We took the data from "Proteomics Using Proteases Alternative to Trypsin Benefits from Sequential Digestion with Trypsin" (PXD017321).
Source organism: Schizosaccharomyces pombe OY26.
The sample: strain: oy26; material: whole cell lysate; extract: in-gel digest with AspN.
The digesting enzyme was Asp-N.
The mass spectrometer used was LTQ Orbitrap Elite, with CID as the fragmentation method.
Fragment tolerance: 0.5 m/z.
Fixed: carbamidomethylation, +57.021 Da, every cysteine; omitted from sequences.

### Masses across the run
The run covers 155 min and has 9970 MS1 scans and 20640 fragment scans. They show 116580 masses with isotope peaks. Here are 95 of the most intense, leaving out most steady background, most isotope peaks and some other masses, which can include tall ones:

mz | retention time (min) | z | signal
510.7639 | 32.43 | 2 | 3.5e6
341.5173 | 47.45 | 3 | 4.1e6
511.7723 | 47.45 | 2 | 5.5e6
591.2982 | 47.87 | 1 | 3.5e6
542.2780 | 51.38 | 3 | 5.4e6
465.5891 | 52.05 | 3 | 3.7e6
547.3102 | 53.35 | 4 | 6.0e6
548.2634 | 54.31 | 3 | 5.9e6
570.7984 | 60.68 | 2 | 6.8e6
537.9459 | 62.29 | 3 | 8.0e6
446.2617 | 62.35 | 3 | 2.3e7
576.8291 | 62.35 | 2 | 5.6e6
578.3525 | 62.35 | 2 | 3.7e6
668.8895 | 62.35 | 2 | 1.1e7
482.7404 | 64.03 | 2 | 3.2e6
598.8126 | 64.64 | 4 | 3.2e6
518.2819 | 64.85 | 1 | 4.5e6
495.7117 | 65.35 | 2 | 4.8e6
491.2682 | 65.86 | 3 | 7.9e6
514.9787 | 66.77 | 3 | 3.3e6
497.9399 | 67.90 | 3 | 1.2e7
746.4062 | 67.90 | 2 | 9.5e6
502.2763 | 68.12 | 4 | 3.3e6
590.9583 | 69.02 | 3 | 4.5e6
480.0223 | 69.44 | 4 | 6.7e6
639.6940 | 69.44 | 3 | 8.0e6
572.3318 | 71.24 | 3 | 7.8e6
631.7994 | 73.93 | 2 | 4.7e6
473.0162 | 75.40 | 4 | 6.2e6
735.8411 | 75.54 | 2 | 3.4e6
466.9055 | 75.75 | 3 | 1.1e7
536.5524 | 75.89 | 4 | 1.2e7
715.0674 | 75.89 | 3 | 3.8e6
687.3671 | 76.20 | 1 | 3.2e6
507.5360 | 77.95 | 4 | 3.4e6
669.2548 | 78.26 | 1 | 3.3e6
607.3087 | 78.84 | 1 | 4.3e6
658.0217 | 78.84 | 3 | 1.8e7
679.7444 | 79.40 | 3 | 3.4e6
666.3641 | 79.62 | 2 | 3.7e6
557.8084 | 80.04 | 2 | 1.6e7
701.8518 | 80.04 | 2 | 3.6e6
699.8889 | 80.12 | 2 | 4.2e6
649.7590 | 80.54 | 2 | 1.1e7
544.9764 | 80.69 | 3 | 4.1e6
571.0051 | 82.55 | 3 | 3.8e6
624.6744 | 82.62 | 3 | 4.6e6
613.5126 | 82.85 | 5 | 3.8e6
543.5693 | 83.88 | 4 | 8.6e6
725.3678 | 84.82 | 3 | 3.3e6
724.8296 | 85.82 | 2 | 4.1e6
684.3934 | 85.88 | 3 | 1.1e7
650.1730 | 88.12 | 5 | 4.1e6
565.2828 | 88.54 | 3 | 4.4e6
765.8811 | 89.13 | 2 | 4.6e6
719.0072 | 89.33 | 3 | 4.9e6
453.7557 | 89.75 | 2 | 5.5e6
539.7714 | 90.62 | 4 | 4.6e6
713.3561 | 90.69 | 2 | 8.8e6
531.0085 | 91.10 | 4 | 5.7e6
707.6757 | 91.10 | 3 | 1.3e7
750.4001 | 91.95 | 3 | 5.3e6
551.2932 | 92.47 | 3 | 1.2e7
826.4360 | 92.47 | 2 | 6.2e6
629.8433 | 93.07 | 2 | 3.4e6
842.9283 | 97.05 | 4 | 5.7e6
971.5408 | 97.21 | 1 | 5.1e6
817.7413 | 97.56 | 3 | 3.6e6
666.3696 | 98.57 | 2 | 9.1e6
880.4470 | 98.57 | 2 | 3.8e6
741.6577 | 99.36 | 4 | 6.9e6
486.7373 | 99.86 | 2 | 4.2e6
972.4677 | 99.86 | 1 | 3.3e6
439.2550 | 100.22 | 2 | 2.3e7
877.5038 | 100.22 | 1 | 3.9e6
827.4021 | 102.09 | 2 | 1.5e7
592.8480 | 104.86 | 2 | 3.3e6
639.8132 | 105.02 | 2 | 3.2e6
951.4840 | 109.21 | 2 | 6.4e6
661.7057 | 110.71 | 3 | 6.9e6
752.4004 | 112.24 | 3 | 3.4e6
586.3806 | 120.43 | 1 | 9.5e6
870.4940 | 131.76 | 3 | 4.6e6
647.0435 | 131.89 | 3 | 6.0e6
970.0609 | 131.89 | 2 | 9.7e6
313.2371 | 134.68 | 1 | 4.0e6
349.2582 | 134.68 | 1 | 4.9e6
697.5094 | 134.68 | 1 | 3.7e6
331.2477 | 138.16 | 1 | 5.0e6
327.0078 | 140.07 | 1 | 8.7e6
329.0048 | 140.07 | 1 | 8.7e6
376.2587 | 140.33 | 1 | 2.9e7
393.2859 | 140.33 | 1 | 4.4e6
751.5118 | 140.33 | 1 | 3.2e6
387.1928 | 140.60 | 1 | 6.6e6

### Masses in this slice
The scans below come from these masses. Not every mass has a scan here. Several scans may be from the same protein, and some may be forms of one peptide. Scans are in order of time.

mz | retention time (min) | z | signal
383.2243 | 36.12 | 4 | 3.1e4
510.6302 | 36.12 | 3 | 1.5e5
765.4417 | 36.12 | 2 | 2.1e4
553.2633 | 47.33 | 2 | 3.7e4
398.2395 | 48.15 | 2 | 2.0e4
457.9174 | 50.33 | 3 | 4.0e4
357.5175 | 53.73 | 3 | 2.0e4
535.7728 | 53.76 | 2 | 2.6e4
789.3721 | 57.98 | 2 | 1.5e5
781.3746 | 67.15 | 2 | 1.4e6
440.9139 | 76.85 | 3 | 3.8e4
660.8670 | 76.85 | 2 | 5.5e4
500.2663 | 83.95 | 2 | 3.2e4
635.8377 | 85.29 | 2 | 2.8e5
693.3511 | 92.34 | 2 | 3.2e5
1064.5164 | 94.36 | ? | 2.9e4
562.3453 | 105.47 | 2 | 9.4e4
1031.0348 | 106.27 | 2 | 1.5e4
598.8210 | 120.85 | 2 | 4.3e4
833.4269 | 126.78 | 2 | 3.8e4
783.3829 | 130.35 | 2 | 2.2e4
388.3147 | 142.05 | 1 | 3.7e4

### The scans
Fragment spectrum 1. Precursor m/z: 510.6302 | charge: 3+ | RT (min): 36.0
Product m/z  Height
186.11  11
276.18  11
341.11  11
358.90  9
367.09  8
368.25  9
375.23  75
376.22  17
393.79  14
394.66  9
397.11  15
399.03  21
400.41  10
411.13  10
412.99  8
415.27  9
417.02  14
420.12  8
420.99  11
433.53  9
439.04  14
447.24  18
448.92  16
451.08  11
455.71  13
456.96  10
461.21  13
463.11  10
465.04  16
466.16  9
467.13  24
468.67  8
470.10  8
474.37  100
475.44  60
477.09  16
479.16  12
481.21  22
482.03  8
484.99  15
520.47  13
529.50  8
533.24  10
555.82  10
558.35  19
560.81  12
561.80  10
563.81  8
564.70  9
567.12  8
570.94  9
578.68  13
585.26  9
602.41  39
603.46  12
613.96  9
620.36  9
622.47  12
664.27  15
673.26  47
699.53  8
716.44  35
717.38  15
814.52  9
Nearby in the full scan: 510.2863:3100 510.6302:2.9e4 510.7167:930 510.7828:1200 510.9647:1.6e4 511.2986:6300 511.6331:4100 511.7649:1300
Candidates:
  ANTKKSAINQVVTR | 99%
Source protein: Large ribosomal subunit protein eL31 (rpl31, Q9URX6)
Peak identities:
186.11 b(2)
276.18 y(2)
375.23 y(3)
376.22 y(3)+i
415.27 b(4) or y(7)²⁺
451.08 y(8)²⁺
465.04 b(9)²⁺
474.37 y(4)
558.35 y(10)²⁺
578.68 b(11)²⁺
602.41 y(5)
603.46 y(5)+i
622.47 y(11)²⁺
673.26 y(12)²⁺
716.44 y(6)
717.38 y(6)+i
814.52 b(8)

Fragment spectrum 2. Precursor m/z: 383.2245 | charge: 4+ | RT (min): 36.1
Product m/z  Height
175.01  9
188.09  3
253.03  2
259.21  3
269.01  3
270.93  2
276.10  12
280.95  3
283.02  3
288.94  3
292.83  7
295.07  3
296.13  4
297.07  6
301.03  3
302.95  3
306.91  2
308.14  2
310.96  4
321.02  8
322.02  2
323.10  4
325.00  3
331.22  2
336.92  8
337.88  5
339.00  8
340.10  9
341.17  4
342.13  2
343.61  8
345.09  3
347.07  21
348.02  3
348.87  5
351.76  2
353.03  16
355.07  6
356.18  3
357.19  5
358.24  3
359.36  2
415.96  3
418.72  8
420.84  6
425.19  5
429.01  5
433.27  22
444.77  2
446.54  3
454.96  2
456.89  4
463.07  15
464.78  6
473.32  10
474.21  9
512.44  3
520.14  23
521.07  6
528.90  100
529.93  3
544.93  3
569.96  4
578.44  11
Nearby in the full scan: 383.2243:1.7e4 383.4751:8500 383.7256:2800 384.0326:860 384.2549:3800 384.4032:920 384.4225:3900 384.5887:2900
Candidates:
  ANTKKSAINQVVTR | 90%
Source protein: Large ribosomal subunit protein eL31 (rpl31, Q9URX6)
Peak identities:
175.01 y(1)
276.10 y(2)
353.03 b(10)³⁺
528.90 b(10)²⁺
578.44 b(11)²⁺

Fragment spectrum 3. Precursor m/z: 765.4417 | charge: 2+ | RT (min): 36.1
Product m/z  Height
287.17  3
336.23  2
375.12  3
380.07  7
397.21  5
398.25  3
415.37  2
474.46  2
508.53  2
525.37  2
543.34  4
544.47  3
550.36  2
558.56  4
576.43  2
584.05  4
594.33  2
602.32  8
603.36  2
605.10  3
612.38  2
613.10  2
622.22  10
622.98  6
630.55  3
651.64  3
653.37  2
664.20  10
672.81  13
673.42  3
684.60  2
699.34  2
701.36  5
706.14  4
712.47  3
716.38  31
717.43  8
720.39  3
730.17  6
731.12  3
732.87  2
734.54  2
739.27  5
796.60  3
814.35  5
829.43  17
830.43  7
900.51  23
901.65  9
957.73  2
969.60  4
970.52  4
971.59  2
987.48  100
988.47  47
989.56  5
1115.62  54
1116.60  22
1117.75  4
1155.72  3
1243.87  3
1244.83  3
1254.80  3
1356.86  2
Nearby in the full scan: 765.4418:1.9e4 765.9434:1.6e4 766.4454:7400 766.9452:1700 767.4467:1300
The same neutral mass as scan 1, in a different charge state and at about the same time. Recurring here: scan 1's b(8), y(3), y(5), y(6), y(11)²⁺ and y(12)²⁺.
Candidates:
  ANTKKSAINQVVTR | 99%
Source protein: Large ribosomal subunit protein eL31 (rpl31, Q9URX6)
Peak identities:
287.17 b(3)
375.12 y(3)
397.21 b(4)-H2O
525.37 b(5)-H2O
543.34 b(5)
602.32 y(5)
603.36 y(5)+i
612.38 b(6)-H2O
622.22 y(11)²⁺
672.81 y(12)²⁺
699.34 y(6)-NH3
701.36 b(7)
716.38 y(6)
717.43 y(6)+i
814.35 b(8)
829.43 y(7)
830.43 y(7)+i
900.51 y(8)
901.65 y(8)+i
969.60 y(9)-H2O
987.48 y(9)
988.47 y(9)+i
1115.62 y(10)
1116.60 y(10)+i
1155.72 b(11)
1254.80 b(12)

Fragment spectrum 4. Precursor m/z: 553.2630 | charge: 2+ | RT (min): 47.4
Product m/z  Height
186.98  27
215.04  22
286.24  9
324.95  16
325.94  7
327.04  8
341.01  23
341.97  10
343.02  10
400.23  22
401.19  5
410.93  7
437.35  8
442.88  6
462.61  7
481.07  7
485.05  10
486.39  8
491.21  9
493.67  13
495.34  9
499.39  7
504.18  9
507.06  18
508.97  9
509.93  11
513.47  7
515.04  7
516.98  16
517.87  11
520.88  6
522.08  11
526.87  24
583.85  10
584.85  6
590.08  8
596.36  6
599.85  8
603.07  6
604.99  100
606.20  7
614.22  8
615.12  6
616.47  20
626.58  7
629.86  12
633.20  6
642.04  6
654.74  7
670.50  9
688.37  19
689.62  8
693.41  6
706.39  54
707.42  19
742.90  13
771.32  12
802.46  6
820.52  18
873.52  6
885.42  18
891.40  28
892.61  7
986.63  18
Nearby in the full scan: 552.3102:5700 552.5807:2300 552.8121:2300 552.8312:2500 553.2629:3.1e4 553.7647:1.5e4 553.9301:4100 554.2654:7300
Candidates:
  DVANPKMETT | 99%
Source protein: Large ribosomal subunit protein eL31 (rpl31, Q9URX6)
Peak identities:
186.98 a(2)
215.04 b(2)
286.24 b(3)
400.23 b(4)
401.19 b(4)+i
410.93 y(7)²⁺
481.07 y(4)
688.37 y(6)-H2O
706.39 y(6)
707.42 y(6)+i
802.46 y(7)-H2O
820.52 y(7)
873.52 y(8)-H2O
885.42 b(8)
891.40 y(8)
986.63 b(9)

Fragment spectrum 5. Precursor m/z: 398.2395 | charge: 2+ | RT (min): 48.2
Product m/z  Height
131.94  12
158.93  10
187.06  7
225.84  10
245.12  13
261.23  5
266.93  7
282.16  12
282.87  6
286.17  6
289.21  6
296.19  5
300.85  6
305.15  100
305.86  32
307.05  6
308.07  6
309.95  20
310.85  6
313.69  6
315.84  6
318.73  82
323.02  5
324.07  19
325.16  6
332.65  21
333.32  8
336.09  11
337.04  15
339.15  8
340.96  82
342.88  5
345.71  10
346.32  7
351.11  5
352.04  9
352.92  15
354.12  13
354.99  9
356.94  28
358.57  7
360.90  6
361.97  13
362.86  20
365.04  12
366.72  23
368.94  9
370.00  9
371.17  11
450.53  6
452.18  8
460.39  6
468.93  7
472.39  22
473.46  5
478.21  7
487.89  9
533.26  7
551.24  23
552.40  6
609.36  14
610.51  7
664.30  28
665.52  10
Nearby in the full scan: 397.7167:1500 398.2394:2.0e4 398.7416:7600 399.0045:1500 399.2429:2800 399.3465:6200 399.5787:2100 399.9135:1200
Candidates:
  DAHKVLL | 99%
Source protein: Nucleoporin nup189 (nup189, Q9UTK4)
Peak identities:
131.94 y(1)
158.93 a(2)
187.06 b(2)
245.12 y(2)
305.15 y(5)²⁺
324.07 b(3)
340.96 y(6)²⁺
452.18 b(4)
472.39 y(4)
473.46 y(4)+i
533.26 b(5)-H2O
551.24 b(5)
552.40 b(5)+i
609.36 y(5)
610.51 y(5)+i
664.30 b(6)

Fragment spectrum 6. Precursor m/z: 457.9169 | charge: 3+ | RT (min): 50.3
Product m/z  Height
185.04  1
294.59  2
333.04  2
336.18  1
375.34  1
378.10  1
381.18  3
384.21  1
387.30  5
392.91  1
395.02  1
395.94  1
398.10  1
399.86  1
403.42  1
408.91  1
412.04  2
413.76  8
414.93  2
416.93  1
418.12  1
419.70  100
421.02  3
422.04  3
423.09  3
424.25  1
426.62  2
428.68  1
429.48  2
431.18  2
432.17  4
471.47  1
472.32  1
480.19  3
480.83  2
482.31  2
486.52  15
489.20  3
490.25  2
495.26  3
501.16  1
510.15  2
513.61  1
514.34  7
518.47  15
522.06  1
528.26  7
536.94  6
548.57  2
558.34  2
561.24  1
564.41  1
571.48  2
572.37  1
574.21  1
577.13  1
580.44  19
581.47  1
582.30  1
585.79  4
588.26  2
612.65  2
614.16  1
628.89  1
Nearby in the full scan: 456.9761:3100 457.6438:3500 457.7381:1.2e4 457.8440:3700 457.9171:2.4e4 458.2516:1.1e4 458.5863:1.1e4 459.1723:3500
Candidates:
  DPSLNKEVWKR | 99%
Source protein: Large ribosomal subunit protein eL31 (rpl31, Q9URX6)
Peak identities:
419.70 y(10)³⁺
480.19 y(7)²⁺
489.20 y(3)
536.94 y(8)²⁺
580.44 y(9)²⁺

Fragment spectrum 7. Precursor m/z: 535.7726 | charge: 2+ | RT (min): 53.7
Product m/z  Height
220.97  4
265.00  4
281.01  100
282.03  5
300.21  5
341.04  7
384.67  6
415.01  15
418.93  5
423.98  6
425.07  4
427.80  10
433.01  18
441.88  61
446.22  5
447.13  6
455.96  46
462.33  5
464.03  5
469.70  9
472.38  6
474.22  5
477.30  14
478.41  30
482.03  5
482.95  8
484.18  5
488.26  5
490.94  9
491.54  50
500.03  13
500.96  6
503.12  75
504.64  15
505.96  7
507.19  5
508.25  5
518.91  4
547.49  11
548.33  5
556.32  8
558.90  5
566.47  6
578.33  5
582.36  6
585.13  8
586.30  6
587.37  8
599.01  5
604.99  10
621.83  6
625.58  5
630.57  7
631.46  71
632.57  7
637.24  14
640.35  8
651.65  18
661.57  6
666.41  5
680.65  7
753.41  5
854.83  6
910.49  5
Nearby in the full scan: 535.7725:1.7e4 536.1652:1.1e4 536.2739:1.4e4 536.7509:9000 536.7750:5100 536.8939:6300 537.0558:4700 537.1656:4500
Candidates:
  DTTIRWHAA | 99%
Source protein: Meiotically up-regulated gene 157 protein (mug157, Q10449)
Peak identities:
300.21 b(3)-H2O
427.80 y(7)²⁺
455.96 b(7)²⁺
478.41 y(8)²⁺
491.54 b(8)²⁺
587.37 b(5)
640.35 y(5)
753.41 y(6)
910.49 b(7)

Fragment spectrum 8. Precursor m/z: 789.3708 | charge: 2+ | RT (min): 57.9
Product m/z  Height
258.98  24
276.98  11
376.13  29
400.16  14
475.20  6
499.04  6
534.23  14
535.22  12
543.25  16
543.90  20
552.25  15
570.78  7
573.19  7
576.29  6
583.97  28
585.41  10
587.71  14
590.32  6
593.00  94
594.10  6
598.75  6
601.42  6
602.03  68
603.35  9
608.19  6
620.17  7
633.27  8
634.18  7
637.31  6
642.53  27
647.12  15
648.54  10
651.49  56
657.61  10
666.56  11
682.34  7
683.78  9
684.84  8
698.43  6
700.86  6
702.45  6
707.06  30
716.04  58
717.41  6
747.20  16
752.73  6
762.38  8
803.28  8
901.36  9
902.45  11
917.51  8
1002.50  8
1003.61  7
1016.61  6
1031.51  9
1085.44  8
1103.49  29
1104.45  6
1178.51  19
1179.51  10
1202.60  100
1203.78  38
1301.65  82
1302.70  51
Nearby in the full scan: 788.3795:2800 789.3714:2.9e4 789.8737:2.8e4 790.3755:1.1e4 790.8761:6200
Compared with scan 4, this peptide measures about 472.22 Da heavier. Shared peaks include that scan's b(4). Moved by the same mass, divided by the ion's charge: that scan's y(6) to 1178.51 (y(10) here), y(7)²⁺ to 647.12 (y(11)²⁺ here).
Candidates:
  DVANPKM(+15.99)ETTVVEE | 99%
Source protein: Large ribosomal subunit protein eL31 (rpl31, Q9URX6)
Peak identities:
258.98 y(2)-H2O
276.98 y(2)
376.13 y(3)
400.16 b(4)
475.20 y(4)
552.25 b(10)²⁺
576.29 y(5)
602.03 b(11)²⁺
608.19 b(6)-NH3
647.12 y(11)²⁺
651.49 b(12)²⁺
682.34 y(12)²⁺
716.04 b(13)²⁺
901.36 b(8)
1002.50 b(9)
1003.61 b(9)+i
1085.44 b(10)-H2O
1103.49 b(10)
1104.45 b(10)+i
1178.51 y(10)
1179.51 y(10)+i
1202.60 b(11)
1203.78 b(11)+i
1301.65 b(12)
1302.70 b(12)+i

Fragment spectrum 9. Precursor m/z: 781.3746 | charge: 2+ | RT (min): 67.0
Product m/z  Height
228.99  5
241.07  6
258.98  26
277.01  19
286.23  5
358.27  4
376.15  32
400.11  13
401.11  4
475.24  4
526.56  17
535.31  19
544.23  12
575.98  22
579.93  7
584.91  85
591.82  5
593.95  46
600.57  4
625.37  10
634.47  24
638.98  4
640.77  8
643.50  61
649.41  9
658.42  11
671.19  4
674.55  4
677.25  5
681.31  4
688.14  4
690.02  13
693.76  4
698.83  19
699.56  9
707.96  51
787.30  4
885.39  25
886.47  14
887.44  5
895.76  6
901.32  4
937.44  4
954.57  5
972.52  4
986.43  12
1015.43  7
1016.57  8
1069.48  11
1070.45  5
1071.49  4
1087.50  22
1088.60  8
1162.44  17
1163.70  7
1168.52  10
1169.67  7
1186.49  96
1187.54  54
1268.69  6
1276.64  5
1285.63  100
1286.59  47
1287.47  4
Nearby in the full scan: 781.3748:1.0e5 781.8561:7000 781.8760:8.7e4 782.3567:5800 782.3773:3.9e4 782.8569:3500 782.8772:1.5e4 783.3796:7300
Compared with scan 8, the neutral mass is about 15.99 Da lighter. Recurring here: scan 8's b(4), y(2), y(3) and y(4). Shifted by that mass, divided by the ion's charge: that scan's b(8) to 885.39, b(9) to 986.43, b(10) to 1087.50, b(10)²⁺ to 544.23, b(11) to 1186.49.
Candidates:
  DVANPKMETTVVEE | 99%
Source protein: Large ribosomal subunit protein eL31 (rpl31, Q9URX6)
Peak identities:
258.98 y(2)-H2O
277.01 y(2)
286.23 b(3)
376.15 y(3)
400.11 b(4)
401.11 b(4)+i
475.24 y(4)
535.31 b(10)-H2O²⁺
544.23 b(10)²⁺
593.95 b(11)²⁺
625.37 b(6)
638.98 y(11)²⁺
643.50 b(12)²⁺
677.25 y(6)
707.96 b(13)²⁺
885.39 b(8)
886.47 b(8)+i
937.44 y(8)
986.43 b(9)
1069.48 b(10)-H2O
1087.50 b(10)
1088.60 b(10)+i
1162.44 y(10)
1168.52 b(11)-H2O
1169.67 b(11)-H2O+i
1186.49 b(11)
1187.54 b(11)+i
1268.69 b(12)-NH3
1276.64 y(11)
1285.63 b(12)
1286.59 b(12)+i

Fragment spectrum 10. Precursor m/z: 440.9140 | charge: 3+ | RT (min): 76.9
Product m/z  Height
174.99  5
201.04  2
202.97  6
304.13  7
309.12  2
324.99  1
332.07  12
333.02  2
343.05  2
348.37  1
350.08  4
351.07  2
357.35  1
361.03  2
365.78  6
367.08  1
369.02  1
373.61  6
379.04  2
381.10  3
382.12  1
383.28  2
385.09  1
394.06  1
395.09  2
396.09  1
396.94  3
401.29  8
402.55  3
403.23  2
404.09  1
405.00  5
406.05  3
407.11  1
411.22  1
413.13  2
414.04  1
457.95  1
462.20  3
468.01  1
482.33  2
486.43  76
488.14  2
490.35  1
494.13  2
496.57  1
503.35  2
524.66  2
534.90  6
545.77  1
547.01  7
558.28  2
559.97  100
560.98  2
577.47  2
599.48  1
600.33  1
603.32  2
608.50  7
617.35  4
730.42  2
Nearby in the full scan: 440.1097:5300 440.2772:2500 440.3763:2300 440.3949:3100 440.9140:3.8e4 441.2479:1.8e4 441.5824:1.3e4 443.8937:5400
Candidates:
  DSFVAALNSRLK | 99%
Source protein: Vacuolar transporter chaperone complex subunit 4 (vtc4, P78810)
Peak identities:
174.99 a(2)
202.97 b(2)
332.07 b(3)-H2O
350.08 b(3)
365.78 y(6)²⁺
401.29 y(7)²⁺
486.43 y(9)²⁺
503.35 y(4)
559.97 y(10)²⁺
603.32 y(11)²⁺
617.35 y(5)

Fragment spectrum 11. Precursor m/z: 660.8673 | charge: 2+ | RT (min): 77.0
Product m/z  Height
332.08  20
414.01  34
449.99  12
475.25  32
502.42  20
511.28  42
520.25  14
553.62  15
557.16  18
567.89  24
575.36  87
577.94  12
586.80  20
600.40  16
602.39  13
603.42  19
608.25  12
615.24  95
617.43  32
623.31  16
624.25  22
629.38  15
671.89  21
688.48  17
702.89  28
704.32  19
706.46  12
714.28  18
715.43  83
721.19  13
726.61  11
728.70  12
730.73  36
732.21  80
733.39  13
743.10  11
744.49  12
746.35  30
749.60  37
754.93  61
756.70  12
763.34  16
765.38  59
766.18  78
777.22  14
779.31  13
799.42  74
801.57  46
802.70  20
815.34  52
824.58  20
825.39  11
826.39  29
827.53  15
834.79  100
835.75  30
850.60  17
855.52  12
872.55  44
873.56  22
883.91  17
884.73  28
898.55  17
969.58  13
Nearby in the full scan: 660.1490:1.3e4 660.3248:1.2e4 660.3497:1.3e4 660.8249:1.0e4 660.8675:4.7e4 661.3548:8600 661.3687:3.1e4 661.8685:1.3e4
Candidates:
  DSFVAALNSRLK | 85%
  DIGYALINSRKA | 5%
Different peptides fit this precursor.
Source protein: Vacuolar transporter chaperone complex subunit 4 (vtc4, P78810)
Peak identities under the best match:
332.08 b(3)-H2O
502.42 b(5)-H2O
520.25 b(5)
600.40 y(5)-NH3
603.42 y(11)²⁺
617.43 y(5)
704.32 b(7)
730.73 y(6)
801.57 y(7)
802.70 y(7)+i
872.55 y(8)
873.56 y(8)+i

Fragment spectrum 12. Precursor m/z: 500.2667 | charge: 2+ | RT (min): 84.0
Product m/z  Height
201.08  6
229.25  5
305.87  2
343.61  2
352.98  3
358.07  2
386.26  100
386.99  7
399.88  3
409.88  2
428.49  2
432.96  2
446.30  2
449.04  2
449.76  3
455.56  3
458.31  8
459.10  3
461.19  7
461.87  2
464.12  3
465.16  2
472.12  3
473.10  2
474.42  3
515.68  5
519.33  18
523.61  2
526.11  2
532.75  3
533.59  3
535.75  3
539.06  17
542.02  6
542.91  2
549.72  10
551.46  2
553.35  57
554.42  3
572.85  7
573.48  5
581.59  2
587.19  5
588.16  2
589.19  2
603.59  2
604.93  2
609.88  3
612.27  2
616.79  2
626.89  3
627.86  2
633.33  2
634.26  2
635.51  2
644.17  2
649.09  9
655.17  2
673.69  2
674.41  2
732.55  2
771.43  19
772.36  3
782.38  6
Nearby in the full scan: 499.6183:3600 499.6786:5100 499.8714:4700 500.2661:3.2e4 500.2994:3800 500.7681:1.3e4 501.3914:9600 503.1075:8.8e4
Candidates:
  DIPAEWIR | 65%
Source protein: Meiotically up-regulated gene 157 protein (mug157, Q10449), if the peptide is right
Peak identities:
201.08 a(2)
229.25 b(2)
386.26 y(6)²⁺
474.42 y(3)
771.43 y(6)
772.36 y(6)+i

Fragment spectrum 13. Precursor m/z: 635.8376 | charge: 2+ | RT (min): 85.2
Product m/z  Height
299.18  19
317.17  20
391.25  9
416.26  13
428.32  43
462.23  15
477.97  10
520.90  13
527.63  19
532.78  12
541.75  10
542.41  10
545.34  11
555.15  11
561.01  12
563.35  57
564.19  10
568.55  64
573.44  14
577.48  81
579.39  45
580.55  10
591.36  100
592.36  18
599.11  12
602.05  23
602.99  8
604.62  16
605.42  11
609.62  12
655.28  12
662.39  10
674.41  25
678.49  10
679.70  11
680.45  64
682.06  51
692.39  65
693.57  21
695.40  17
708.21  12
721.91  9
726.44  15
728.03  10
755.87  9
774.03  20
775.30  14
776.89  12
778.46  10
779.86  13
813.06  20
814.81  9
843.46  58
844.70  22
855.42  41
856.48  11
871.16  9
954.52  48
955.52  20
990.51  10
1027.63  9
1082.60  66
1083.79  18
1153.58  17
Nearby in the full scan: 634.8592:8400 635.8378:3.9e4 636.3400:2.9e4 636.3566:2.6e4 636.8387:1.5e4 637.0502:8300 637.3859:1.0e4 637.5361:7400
Candidates:
  DKALYTYVQAV | 99%
Source protein: Large ribosomal subunit protein eL31 (rpl31, Q9URX6)
Peak identities:
299.18 y(3)-H2O
317.17 y(3)
416.26 y(4)
428.32 b(4)
577.48 b(10)²⁺
579.39 y(5)
580.55 y(5)+i
591.36 b(5)
592.36 b(5)+i
662.39 y(6)-H2O
674.41 b(6)-H2O
680.45 y(6)
692.39 b(6)
693.57 b(6)+i
843.46 y(7)
855.42 b(7)
856.48 b(7)+i
954.52 b(8)
955.52 b(8)+i
1027.63 y(9)
1082.60 b(9)
1083.79 b(9)+i
1153.58 b(10)

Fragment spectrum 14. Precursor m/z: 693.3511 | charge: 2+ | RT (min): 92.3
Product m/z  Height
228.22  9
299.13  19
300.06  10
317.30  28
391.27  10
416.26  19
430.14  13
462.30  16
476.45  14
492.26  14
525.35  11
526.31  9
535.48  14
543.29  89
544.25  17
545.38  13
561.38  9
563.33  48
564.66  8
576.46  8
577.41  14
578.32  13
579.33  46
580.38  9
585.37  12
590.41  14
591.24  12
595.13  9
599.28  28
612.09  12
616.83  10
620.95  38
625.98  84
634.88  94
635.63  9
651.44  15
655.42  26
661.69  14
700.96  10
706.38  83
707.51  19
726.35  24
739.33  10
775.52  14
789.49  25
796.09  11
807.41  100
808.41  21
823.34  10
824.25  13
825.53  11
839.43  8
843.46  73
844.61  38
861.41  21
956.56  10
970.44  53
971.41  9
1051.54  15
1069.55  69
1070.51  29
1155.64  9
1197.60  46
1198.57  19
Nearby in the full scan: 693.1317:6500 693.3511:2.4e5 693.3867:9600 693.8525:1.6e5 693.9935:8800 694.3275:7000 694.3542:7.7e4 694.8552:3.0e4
Against scan 13, this peptide measures about 115.03 Da heavier. The peaks in common include that scan's y(3), y(4), y(5) and y(7). Shifted by that mass: that scan's b(4) to 543.29 (b(5) here), b(5) to 706.38 (b(6) here), b(6) to 807.41 (b(7) here), b(7) to 970.44 (b(8) here), b(8) to 1069.55 (b(9) here).
Candidates:
  DDKALYTYVQAV | 99%
Source protein: Large ribosomal subunit protein eL31 (rpl31, Q9URX6)
Peak identities:
299.13 y(3)-H2O
317.30 y(3)
416.26 y(4)
430.14 b(4)
525.35 b(5)-H2O
535.48 b(9)²⁺
543.29 b(5)
544.25 b(5)+i
561.38 y(5)-H2O
579.33 y(5)
580.38 y(5)+i
634.88 b(11)²⁺
706.38 b(6)
707.51 b(6)+i
789.49 b(7)-H2O
807.41 b(7)
808.41 b(7)+i
843.46 y(7)
844.61 y(7)+i
956.56 y(8)
970.44 b(8)
971.41 b(8)+i
1051.54 b(9)-H2O
1069.55 b(9)
1070.51 b(9)+i
1155.64 y(10)
1197.60 b(10)
1198.57 b(10)+i

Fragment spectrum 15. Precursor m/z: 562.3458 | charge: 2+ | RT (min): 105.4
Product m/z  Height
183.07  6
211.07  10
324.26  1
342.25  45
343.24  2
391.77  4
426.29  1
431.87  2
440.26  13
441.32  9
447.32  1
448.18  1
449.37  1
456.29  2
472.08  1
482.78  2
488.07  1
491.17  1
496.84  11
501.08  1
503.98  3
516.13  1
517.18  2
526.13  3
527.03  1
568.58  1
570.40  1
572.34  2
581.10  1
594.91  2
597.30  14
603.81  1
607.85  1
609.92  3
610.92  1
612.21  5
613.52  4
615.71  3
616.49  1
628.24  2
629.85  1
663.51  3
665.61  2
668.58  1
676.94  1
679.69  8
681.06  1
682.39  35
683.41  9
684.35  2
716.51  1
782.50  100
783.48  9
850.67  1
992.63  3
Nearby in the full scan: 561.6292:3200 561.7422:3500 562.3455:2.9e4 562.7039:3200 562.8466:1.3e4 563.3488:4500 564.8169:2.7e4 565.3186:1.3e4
Candidates:
  DRALNIVPIL | 99%
Source protein: V-type proton ATPase subunit d (vma6, O13753)
Peak identities:
342.25 y(3)
391.77 b(7)²⁺
440.26 b(8)²⁺
441.32 y(4)
496.84 b(9)²⁺
683.41 b(6)
684.35 b(6)+i
782.50 b(7)
783.48 b(7)+i
992.63 b(9)

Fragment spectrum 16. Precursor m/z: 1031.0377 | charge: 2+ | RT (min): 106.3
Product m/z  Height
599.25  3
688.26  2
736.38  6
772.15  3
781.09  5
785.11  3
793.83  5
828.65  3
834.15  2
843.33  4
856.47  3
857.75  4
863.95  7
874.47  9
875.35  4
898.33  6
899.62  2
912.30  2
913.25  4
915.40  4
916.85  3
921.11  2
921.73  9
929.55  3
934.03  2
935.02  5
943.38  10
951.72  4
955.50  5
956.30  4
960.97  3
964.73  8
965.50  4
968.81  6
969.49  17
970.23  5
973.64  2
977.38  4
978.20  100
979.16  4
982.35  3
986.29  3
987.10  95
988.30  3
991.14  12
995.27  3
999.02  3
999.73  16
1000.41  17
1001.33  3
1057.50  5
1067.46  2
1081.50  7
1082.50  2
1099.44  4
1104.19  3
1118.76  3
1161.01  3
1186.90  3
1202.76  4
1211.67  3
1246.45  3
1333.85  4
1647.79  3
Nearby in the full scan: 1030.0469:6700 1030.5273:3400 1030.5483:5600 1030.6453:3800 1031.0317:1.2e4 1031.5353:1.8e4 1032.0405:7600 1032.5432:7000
Candidates: no peptide assigned

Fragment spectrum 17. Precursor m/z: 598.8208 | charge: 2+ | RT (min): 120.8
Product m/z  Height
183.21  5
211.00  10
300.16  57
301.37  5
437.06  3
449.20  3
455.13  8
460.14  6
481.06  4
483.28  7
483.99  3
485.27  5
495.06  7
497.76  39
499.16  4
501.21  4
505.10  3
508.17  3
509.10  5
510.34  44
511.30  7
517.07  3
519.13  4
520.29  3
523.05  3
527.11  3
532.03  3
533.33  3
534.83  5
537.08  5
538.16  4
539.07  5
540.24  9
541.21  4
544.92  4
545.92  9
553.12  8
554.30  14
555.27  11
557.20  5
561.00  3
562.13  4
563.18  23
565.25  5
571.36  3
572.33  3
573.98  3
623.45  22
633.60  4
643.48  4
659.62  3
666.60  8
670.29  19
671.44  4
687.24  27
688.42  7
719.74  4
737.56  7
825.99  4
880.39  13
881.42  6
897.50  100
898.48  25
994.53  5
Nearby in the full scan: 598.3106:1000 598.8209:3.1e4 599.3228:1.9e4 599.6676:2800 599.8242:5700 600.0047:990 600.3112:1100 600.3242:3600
Candidates:
  DAICNLPLPLA | 99%
Source protein: Nucleoporin nup189 (nup189, Q9UTK4)
Peak identities:
300.16 y(3) or b(3)
460.14 b(4)
510.34 y(5)
511.30 y(5)+i
557.20 b(5)-NH3
623.45 y(6)
670.29 b(6)-NH3
671.44 b(6)-NH3+i
687.24 b(6)
688.42 b(6)+i
737.56 y(7)
880.39 b(8)-NH3 or y(8)-NH3
897.50 y(8)
898.48 y(8)+i
994.53 b(9)

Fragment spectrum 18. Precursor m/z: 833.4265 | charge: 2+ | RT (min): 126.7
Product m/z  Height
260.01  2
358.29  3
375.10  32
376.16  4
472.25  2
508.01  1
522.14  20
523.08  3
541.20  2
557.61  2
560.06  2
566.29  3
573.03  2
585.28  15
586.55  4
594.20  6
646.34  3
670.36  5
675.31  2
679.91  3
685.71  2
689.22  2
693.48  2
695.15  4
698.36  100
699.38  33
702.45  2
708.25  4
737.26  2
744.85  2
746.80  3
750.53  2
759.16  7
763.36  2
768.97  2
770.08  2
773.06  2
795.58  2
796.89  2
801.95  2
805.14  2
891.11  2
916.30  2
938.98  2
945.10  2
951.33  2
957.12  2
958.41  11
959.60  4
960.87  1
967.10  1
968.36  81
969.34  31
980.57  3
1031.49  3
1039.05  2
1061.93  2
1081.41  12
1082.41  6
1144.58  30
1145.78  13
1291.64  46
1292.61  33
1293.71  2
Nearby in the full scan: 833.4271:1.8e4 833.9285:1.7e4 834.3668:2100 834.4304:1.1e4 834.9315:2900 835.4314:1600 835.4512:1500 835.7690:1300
Candidates:
  DRVTLLPYWFPQM | 99%
Source protein: Vacuolar transporter chaperone complex subunit 4 (vtc4, P78810)
Peak identities:
375.10 y(3)
376.16 y(3)+i
472.25 b(4)
522.14 y(4)
523.08 y(4)+i
585.28 b(5)
670.36 a(6)
698.36 b(6)
699.38 b(6)+i
708.25 y(5)
951.33 y(7)-NH3
958.41 b(8)
959.60 b(8)+i
968.36 y(7)
969.34 y(7)+i
1081.41 y(8)
1082.41 y(8)+i
1144.58 b(9)
1145.78 b(9)+i
1291.64 b(10)
1292.61 b(10)+i

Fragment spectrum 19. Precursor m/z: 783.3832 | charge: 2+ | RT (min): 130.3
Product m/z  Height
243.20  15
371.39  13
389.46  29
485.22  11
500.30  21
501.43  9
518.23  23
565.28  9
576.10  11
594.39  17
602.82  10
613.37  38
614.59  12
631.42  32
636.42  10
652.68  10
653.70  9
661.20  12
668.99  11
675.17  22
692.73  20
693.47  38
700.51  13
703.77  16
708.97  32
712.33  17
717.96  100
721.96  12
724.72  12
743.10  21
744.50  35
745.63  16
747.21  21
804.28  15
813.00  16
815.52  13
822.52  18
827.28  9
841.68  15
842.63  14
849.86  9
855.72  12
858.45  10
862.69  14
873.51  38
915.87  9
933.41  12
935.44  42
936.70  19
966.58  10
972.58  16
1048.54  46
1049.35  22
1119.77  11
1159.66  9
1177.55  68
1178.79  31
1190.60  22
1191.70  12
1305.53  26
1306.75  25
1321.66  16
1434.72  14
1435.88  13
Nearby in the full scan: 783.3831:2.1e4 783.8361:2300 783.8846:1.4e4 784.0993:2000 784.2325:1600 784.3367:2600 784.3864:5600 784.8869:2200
Candidates:
  DESDFVELLEKEL | 99%
Source protein: Vacuolar transporter chaperone complex subunit 4 (vtc4, P78810)
Peak identities:
243.20 y(2)-H2O
389.46 y(3)
500.30 y(4)-H2O
501.43 y(4)-H2O+i
518.23 y(4)
576.10 b(5)-H2O
594.39 b(5)
613.37 y(5)-H2O
631.42 y(5)
675.17 b(6)-H2O
693.47 b(6)
717.96 b(12)²⁺
744.50 y(6)
745.63 y(6)+i
804.28 b(7)-H2O
822.52 b(7)
873.51 y(7)
935.44 b(8)
972.58 y(8)
1048.54 b(9)
1049.35 b(9)+i
1119.77 y(9)
1159.66 b(10)-H2O
1177.55 b(10)
1305.53 b(11)
1321.66 y(11)
1434.72 b(12)
1435.88 b(12)+i

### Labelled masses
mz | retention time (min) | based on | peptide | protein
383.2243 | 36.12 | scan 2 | ANTKKSAINQVVTR | rpl31
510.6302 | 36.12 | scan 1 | ANTKKSAINQVVTR | rpl31
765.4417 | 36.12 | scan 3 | ANTKKSAINQVVTR | rpl31
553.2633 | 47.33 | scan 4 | DVANPKMETT | rpl31
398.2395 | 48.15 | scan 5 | DAHKVLL | nup189
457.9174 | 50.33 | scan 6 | DPSLNKEVWKR | rpl31
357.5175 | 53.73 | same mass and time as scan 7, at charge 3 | DTTIRWHAA | mug157
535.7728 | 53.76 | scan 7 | DTTIRWHAA | mug157
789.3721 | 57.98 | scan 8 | DVANPKM(+15.99)ETTVVEE | rpl31
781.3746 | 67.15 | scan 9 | DVANPKMETTVVEE | rpl31
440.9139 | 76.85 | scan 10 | DSFVAALNSRLK | vtc4
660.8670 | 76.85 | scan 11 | DSFVAALNSRLK | vtc4
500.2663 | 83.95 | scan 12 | DIPAEWIR (uncertain) | mug157, if the peptide is right
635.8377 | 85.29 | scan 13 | DKALYTYVQAV | rpl31
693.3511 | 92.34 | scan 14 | DDKALYTYVQAV | rpl31
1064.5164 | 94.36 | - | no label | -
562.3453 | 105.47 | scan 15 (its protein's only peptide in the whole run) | DRALNIVPIL | vma6 (rests on one peptide)
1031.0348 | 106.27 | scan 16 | no label | -
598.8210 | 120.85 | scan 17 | DAICNLPLPLA | nup189
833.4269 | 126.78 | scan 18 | DRVTLLPYWFPQM | vtc4
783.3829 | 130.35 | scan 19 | DESDFVELLEKEL | vtc4
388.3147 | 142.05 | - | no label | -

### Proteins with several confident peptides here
- Scans 1, 2, 3, 4, 6, 8, 9, 13 and 14: 6 peptides of Large ribosomal subunit protein eL31 (rpl31, Q9URX6). These scans cover residues 2-15, 57-67 and 88-113 of its 113 residues.
- Scans 5 and 17: 2 peptides of Nucleoporin nup189 (nup189, Q9UTK4). These scans cover residues 1677-1683 and 1784-1794 of its 1807 residues.
- Scans 10, 11, 18 and 19: 3 peptides of Vacuolar transporter chaperone complex subunit 4 (vtc4, P78810). These scans cover residues 42-54, 464-476 and 566-577 of its 721 residues.